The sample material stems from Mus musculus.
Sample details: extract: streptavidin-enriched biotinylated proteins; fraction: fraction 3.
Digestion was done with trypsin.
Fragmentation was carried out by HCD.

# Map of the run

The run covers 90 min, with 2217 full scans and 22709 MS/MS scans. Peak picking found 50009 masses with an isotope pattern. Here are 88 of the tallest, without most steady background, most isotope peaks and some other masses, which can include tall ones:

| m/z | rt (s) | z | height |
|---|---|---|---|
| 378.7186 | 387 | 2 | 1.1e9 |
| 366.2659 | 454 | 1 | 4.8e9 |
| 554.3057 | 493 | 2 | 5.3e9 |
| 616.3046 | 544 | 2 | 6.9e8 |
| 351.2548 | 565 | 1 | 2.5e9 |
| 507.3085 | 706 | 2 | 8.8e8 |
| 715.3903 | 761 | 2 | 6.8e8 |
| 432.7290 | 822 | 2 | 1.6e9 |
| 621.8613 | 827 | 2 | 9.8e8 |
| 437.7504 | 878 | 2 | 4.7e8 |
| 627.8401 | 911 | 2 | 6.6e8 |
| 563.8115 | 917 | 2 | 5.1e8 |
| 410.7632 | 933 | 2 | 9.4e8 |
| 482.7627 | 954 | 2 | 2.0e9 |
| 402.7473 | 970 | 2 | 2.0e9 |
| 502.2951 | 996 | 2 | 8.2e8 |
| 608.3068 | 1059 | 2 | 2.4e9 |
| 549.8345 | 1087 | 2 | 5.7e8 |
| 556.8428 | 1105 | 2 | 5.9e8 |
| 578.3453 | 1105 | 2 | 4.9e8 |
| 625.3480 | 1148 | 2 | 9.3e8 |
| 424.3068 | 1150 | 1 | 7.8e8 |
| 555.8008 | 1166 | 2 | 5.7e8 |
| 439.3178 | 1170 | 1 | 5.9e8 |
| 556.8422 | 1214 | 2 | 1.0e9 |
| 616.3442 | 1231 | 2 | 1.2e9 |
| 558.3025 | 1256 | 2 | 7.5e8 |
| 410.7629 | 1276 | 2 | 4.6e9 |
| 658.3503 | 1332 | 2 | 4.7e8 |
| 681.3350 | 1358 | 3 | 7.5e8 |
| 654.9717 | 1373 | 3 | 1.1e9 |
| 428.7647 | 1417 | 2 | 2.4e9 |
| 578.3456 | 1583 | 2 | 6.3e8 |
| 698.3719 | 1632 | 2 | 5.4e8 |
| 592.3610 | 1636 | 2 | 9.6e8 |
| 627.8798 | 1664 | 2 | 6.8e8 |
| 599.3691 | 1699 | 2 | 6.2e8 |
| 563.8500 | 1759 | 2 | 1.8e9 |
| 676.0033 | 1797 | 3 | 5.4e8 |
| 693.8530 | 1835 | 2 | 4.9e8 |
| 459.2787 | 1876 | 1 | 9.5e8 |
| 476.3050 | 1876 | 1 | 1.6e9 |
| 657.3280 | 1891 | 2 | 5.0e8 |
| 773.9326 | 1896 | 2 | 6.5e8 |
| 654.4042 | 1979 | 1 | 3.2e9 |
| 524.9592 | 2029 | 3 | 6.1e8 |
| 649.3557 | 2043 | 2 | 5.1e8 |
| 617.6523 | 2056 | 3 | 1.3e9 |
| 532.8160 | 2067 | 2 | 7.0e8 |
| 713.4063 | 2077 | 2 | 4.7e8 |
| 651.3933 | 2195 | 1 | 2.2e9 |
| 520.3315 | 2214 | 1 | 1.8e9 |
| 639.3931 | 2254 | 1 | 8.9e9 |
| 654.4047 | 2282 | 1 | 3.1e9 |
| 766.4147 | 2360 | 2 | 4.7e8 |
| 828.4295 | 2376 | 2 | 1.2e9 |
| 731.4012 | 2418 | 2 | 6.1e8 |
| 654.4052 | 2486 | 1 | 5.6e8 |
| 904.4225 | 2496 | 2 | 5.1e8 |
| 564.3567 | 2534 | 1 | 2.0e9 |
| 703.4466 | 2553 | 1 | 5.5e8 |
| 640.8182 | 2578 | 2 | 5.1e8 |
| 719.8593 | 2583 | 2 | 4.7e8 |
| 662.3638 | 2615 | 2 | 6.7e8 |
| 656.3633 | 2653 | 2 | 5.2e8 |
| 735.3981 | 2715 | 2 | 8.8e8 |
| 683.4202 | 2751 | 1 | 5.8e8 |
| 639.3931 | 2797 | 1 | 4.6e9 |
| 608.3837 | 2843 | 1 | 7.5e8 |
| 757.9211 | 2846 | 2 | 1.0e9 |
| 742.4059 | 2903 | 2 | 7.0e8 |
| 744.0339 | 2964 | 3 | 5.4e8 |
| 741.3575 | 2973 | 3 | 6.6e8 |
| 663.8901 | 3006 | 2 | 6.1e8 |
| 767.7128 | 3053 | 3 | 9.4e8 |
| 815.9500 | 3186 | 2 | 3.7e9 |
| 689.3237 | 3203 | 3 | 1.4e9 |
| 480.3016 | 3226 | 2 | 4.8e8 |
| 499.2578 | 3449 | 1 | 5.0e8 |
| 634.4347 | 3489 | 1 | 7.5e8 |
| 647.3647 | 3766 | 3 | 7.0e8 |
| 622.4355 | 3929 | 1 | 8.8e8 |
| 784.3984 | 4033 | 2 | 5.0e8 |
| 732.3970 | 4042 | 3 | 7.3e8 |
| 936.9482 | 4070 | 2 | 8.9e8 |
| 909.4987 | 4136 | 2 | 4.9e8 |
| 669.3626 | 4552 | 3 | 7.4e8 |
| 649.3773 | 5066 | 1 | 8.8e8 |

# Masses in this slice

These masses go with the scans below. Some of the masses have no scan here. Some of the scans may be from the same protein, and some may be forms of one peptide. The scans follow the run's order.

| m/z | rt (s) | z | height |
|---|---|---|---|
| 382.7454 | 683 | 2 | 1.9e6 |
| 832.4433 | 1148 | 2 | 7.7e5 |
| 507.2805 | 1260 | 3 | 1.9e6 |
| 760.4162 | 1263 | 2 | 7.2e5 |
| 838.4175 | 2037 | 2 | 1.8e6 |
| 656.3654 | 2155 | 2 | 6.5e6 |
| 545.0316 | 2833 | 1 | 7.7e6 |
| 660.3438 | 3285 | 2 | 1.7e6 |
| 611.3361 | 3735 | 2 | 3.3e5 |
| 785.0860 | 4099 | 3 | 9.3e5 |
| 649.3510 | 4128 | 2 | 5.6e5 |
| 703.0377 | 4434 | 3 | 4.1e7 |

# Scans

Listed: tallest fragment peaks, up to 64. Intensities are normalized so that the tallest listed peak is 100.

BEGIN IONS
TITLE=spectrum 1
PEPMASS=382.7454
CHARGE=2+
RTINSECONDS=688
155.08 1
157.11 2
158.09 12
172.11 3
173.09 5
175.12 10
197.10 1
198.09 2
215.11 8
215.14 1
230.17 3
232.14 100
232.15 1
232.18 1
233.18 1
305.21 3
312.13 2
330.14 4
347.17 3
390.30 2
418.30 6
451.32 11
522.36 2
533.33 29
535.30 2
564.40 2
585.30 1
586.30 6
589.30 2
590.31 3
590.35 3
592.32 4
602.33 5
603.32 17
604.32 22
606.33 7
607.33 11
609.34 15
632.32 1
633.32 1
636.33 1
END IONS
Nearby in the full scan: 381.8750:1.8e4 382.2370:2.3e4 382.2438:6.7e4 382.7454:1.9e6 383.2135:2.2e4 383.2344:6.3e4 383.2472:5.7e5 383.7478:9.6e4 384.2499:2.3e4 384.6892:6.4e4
Ion assignments: no ion series assigned
First choice: unknown

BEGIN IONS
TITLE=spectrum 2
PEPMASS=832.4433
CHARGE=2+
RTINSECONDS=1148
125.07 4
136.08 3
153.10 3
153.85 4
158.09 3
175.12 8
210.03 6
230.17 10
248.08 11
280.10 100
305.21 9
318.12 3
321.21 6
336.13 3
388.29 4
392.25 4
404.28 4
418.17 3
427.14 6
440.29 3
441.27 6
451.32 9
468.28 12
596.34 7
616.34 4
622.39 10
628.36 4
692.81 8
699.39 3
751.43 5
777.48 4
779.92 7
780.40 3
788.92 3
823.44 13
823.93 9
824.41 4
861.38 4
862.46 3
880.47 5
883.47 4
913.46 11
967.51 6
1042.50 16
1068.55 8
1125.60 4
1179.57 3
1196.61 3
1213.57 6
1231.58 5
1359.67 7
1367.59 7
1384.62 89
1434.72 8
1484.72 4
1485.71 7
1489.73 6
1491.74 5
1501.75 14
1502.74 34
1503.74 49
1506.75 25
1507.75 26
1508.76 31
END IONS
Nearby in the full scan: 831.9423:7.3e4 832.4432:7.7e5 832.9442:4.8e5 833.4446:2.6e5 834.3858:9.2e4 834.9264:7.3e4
Ion assignments:
y1 +K(tmtpro)	451.32
y3 +GN	622.39
y4 +E	751.43
y5 +E	880.47
y6 +S	967.51
y7 +T	1068.55
y8 +Q	1196.61
b1 +(tmtpro)-Y	468.28
b2 +Q	596.34
b5 +TSE	913.46
b6 +E	1042.50
b8 +GN	1213.57
y5-H2O	862.46
y8-NH3	1179.57
a1	440.29
prec-H2O 2+	823.44
prec-NH3 2+	823.93
Imm-Y	136.08
whole tag	305.21
First choice: (tmtpro)-YQTSEEGNK(tmtpro)
Assignment confidence: 99%

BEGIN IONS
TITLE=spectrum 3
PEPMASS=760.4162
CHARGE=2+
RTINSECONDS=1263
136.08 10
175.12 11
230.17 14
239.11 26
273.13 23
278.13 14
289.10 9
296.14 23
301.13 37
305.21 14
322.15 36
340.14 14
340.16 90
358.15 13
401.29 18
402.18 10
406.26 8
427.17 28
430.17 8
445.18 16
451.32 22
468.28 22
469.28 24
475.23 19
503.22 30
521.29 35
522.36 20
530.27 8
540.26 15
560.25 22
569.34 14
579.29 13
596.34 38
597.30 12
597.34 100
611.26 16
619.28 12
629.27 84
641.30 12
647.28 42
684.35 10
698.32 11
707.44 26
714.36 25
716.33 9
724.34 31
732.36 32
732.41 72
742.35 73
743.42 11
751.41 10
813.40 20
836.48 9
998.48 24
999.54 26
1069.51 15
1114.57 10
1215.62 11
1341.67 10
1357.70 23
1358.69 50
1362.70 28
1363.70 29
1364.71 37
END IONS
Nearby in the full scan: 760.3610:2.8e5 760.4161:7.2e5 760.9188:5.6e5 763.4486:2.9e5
Ion assignments:
y1 +K(tmtpro)	451.32
y2 +A	522.36
y4 +GQ	707.44
y5 +E	836.48
y6 +Y	999.54
y7 +D	1114.57
b1 +(tmtpro)-T	406.26
b2 +D	521.29
b3 +Y	684.35
b4 +E	813.40
b6 +GQ	998.48
b7 +A	1069.51
prec-H2O 2+	751.41
Imm-Y	136.08
whole tag	305.21
First choice: (tmtpro)-TDYEGQAK(tmtpro)
Assignment confidence: 99%

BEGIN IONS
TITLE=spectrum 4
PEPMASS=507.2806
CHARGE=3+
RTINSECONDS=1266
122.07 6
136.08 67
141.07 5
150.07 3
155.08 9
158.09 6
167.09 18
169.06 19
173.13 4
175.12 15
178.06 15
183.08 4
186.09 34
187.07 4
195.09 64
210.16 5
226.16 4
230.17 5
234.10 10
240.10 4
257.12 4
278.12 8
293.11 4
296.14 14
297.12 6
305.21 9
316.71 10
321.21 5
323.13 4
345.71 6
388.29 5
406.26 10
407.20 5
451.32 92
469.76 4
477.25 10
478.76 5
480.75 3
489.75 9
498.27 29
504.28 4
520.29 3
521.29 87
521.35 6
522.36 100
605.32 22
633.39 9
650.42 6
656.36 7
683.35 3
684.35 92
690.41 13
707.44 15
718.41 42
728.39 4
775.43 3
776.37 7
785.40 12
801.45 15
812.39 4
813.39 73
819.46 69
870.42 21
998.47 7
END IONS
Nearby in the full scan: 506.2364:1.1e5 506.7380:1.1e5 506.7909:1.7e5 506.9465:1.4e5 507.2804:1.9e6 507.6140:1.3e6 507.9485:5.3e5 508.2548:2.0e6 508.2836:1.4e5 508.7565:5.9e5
The same neutral mass as scan 3, in a different charge state and at about the same time. Shared peaks include that scan's b1, b2, b3, b4, b6, y1, y2 and y4.
Ion assignments:
y1 +K(tmtpro)	451.32
y1 2+	226.16
y2 +A	522.36
y3 +Q	650.42
y4 +G	707.44
b1 +(tmtpro)-T	406.26
b2 +D	521.29
b3 +Y	684.35
b4 +E	813.39
b5 +G	870.42
b6 +Q	998.47
y3-NH3	633.39
y4-NH3	690.41
y4-NH3 2+	345.71
y5-NH3	819.46
a3	656.36
a4	785.40
GQ-CO internal	158.09
EG-H2O internal	169.06
GQ internal	186.09
EG internal	187.07
GQA internal	257.12
YE internal	293.11
Imm-Y	136.08
whole tag	305.21
First choice: (tmtpro)-TDYEGQAK(tmtpro)
Assignment confidence: 99%

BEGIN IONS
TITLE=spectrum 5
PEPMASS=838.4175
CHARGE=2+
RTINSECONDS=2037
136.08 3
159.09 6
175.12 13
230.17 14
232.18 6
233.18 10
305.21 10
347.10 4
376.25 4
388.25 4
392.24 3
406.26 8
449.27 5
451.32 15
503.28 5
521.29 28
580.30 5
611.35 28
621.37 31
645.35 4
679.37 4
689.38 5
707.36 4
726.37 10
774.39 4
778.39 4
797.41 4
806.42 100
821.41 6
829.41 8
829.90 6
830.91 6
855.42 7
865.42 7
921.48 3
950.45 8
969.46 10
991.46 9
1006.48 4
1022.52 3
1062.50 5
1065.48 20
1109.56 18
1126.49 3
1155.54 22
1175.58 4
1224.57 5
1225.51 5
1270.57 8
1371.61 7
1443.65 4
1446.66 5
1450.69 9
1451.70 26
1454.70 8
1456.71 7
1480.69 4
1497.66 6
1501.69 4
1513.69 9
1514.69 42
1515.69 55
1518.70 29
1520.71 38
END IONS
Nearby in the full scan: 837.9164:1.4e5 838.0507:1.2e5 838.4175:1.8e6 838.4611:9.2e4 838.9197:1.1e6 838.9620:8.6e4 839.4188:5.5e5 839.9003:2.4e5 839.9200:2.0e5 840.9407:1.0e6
Ion assignments:
y1 +K(tmtpro)	451.32
y2 +C(cam)	611.35
y3 +D	726.37
y4 +E	855.42
y5 +N	969.46
y6 +W	1155.54
y7 +D	1270.57
b1 +(tmtpro)-T	406.26
b2 +D	521.29
b3 +W	707.36
b4 +N	821.41
b5 +E	950.45
b6 +D	1065.48
b7 +C(cam)	1225.51
b2-H2O	503.28
a3	679.37
prec-H2O 2+	829.41
prec-NH3 2+	829.90
Imm-W	159.09
whole tag	305.21
First choice: (tmtpro)-TDWNEDC(cam)K(tmtpro)
Assignment confidence: 99%

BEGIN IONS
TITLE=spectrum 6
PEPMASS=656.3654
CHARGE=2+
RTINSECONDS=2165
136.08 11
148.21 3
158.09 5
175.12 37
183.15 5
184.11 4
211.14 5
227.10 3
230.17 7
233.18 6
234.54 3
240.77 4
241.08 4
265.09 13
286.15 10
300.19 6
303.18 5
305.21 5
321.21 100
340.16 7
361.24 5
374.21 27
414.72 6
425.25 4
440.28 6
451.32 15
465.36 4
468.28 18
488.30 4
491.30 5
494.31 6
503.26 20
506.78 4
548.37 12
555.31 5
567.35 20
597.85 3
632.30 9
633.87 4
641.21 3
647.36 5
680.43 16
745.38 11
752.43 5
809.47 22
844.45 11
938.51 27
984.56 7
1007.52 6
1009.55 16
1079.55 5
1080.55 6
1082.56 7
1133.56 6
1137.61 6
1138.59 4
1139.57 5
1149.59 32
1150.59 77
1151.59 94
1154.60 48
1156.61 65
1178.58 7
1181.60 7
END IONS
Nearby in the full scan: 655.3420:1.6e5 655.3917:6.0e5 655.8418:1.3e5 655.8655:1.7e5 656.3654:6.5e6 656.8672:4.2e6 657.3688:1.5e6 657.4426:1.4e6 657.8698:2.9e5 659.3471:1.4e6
Ion assignments:
y1 +R	175.12
y2 +Q	303.18
y3 +A	374.21
y4 +E	503.26
y5 +E	632.30
y6 +L	745.38
y7 +V	844.45
b1 +(tmtpro)-Y	468.28
b2 +V	567.35
b3 +L	680.43
b4 +E	809.47
b5 +E	938.51
b6 +A	1009.55
b7 +Q	1137.61
y1-NH3	158.09
y2-NH3	286.15
a1	440.28
prec-H2O 2+	647.36
Imm-Y	136.08
whole tag	305.21
First choice: (tmtpro)-YVLEEAQR
Assignment confidence: 99%

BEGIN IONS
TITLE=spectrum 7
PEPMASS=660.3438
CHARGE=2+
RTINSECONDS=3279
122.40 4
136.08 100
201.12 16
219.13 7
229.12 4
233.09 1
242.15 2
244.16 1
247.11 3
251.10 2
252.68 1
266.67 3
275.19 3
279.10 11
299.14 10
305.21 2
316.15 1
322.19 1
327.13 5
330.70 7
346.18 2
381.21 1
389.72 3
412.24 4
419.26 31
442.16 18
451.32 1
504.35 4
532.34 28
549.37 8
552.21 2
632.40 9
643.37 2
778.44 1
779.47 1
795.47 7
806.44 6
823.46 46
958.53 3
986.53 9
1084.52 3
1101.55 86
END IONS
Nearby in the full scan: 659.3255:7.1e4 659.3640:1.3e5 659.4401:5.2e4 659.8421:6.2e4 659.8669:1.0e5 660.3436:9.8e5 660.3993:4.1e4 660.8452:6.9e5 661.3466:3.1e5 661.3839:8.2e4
Ion assignments:
y2 +IS	219.13
b1 +(tmtpro)-N	419.26
b2 +L	532.34
b4 +QY	823.46
b5 +Y	986.53
b6 +D	1101.55
y2-H2O	201.12
y3-H2O	316.15
b3-NH3	643.37
b4-NH3	806.44
b6-NH3	1084.52
a2	504.35
a3	632.40
a4	795.47
a5	958.53
DI internal	229.12
LQ internal	242.15
YD-CO internal	251.10
YD internal	279.10
YY-CO internal	299.14
YY internal	327.13
YYD internal	442.16
Imm-Y	136.08
whole tag	305.21
First choice: (tmtpro)-NLQYYDIS
Assignment confidence: 98%

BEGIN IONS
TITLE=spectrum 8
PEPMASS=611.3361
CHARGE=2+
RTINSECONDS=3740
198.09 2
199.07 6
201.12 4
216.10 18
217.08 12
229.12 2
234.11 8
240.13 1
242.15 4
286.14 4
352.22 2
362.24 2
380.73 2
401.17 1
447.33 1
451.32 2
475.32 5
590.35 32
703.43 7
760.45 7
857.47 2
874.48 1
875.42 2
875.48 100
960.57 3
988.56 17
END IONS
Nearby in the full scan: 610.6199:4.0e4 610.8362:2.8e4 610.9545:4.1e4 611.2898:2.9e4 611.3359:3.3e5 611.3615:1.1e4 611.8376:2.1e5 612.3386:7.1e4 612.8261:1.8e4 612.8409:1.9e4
Ion assignments:
y2 +QS	234.11
b1 +(tmtpro)-G	362.24
b2 +I	475.32
b3 +D	590.35
b4 +L	703.43
b5 +G	760.45
b6 +D	875.48
b7 +I	988.56
y2-H2O	216.10
y2-NH3	217.08
b6-H2O	857.47
a2	447.33
a7	960.57
ID-CO internal	201.12
ID internal	229.12
IQ internal	242.15
DLG internal	286.14
DLGD internal	401.17
First choice: (tmtpro)-GIDLGDIQS
Assignment confidence: 99%

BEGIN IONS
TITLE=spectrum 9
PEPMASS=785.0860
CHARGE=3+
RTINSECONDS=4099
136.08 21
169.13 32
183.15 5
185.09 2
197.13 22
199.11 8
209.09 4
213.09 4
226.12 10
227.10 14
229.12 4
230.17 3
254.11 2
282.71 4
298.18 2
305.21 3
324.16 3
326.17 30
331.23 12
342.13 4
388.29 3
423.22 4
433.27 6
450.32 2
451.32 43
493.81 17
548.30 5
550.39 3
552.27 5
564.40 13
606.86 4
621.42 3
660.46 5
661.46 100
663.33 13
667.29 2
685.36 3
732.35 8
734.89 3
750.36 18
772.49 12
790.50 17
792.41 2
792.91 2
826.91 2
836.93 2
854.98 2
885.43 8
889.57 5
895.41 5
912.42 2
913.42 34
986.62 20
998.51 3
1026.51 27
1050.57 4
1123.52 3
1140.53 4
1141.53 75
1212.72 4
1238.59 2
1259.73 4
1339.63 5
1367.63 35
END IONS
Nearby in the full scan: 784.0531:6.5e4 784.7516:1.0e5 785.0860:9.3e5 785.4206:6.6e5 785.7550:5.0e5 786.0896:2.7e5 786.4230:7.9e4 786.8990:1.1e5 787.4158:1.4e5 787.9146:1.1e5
Ion assignments:
y1 +K(tmtpro)	451.32
y2 +L	564.40
y2 2+	282.71
y3 +P	661.46
y3 2+	331.23
y4 +E	790.50
y5 +V	889.57
y6 +P	986.62
y6 2+	493.81
y8 +PE	1212.72
y8 2+	606.86
b1 +(tmtpro)-Q	433.27
b2 +D	548.30
b3 +D	663.33
b4 +S	750.36
b5 +Y	913.42
b6 +I	1026.51
b7 +D	1141.53
b8 +P	1238.59
b9 +E	1367.63
y4-H2O	772.49
b4-H2O	732.35
b5-H2O	895.41
b7-H2O	1123.52
a5	885.43
a6	998.51
a9	1339.63
PV-CO internal	169.13
DP-CO internal	185.09
PV internal	197.13
PE-CO internal	199.11
PE-H2O internal	209.09
DP internal	213.09
PE internal	227.10
ID internal	229.12
PEP internal	324.16
IDP internal	326.17
DPE internal	342.13
PEPV internal	423.22
PEPVE internal	552.27
Imm-Y	136.08
whole tag	305.21
First choice: (tmtpro)-QDDSYIDPEPVEPLK(tmtpro)
Assignment confidence: 99%

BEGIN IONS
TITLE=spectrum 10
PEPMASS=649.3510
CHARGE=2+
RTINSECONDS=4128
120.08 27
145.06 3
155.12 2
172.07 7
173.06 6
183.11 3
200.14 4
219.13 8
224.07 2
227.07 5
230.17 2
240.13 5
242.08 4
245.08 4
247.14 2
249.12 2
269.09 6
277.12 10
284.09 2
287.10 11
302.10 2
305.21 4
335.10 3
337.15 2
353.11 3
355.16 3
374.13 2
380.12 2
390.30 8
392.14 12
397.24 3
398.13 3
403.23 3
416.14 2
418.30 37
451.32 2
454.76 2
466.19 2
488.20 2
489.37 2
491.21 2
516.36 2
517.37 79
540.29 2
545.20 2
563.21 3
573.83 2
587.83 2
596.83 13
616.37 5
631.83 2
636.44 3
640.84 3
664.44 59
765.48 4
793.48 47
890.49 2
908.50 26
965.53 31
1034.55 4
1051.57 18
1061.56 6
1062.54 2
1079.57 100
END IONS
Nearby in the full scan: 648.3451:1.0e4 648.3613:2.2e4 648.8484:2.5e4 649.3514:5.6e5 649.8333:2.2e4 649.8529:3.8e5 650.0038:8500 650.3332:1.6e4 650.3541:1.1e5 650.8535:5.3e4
Ion assignments:
y2 +IS	219.13
b1 +(tmtpro)-I	418.30
b2 +V	517.37
b3 +F	664.44
b4 +E	793.48
b5 +D	908.50
b6 +G	965.53
b7 +N	1079.57
y5-NH3	488.20
b5-H2O	890.49
b7-H2O	1061.56
b7-NH3	1062.54
a1	390.30
a2	489.37
a3	636.44
a4	765.48
a7	1051.57
prec-NH3 2+	640.84
DG-CO internal	145.06
GN internal	172.07
DG internal	173.06
ED-H2O internal	227.07
ED internal	245.08
VF internal	247.14
FE-CO internal	249.12
FE internal	277.12
EDG-H2O internal	284.09
DGN internal	287.10
EDG internal	302.10
FED-H2O internal	374.13
FED internal	392.14
EDGN internal	416.14
VFED internal	491.21
Imm-F	120.08
whole tag	305.21
First choice: (tmtpro)-IVFEDGNIS
Assignment confidence: 99%

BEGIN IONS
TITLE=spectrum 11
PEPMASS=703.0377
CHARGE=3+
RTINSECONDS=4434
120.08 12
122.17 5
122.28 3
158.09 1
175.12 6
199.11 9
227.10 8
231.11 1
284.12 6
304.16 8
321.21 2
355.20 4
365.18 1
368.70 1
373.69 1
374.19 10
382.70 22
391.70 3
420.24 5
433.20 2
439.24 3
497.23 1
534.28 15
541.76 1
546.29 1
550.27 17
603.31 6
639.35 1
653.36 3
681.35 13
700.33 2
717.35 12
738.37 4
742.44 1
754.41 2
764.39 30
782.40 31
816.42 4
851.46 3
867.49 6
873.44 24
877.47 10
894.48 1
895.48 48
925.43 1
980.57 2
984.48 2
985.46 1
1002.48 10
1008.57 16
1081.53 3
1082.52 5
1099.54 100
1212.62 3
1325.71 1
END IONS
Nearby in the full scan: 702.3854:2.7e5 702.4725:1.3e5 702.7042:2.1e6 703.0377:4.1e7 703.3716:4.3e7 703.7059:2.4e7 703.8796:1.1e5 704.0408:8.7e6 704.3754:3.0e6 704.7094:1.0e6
Ion assignments:
y1 +R	175.12
y2 +E	304.16
y3 +E	433.20
y4 +I	546.29
y5 +G	603.31
y6 +N	717.35
y7 +V	816.42
y8 +G	873.44
y9 +E	1002.48
y10 +P	1099.54
y10 2+	550.27
y11 +I	1212.62
y12 +L	1325.71
b1 +(tmtpro)-D	420.24
b2 +N	534.28
b3 +F	681.35
b4 +T	782.40
b5 +L	895.48
b6 +I	1008.57
y1-NH3	158.09
y6-NH3	700.33
y9-H2O	984.48
y9-NH3	985.46
y10-H2O	1081.53
y10-NH3	1082.52
y10-NH3 2+	541.76
b4-H2O	764.39
b5-H2O	877.47
a3	653.36
a4	754.41
a5	867.49
a6	980.57
PE-CO internal	199.11
PE internal	227.10
PEG internal	284.12
PEGVN internal	497.23
Imm-F	120.08
First choice: (tmtpro)-DNFTLIPEGVNGIEER
Assignment confidence: 99%

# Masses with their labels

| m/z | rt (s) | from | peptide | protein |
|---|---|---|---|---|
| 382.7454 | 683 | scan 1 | not assigned | - |
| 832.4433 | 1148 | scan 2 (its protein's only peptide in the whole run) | (tmtpro)-YQTSEEGNK(tmtpro) | Ankrd27 (rests on one peptide) |
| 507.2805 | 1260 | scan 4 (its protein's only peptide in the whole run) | (tmtpro)-TDYEGQAK(tmtpro) | Agk (rests on one peptide) |
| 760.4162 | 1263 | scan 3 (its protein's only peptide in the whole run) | (tmtpro)-TDYEGQAK(tmtpro) | Agk (rests on one peptide) |
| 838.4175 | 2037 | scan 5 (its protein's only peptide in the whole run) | (tmtpro)-TDWNEDC(cam)K(tmtpro) | Garem1 (rests on one peptide) |
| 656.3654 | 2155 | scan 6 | (tmtpro)-YVLEEAQR | Osbpl8 |
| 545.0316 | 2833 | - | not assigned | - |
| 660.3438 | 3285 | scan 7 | (tmtpro)-NLQYYDIS | Rasl2-9 (or a close relative) |
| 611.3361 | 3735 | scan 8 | (tmtpro)-GIDLGDIQS | Osbpl8 |
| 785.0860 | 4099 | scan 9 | (tmtpro)-QDDSYIDPEPVEPLK(tmtpro) | Osbpl8 |
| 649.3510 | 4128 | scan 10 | (tmtpro)-IVFEDGNIS | Crmp1 |
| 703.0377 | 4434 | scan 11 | (tmtpro)-DNFTLIPEGVNGIEER | Crmp1 (or a close relative) |

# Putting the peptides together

- Scans 6, 8 and 9: 3 peptides of Oxysterol-binding protein-related protein 8 (Osbpl8, B9EJ86). These scans cover residues 361-375, 707-714 and 824-832 of its 889 residues.
- Scans 10 and 11: 2 peptides of Dihydropyrimidinase-related protein 1 (Crmp1, P97427). These scans cover residues 346-361 and 452-460 of its 572 residues. 1 of the peptides could also come from a close relative.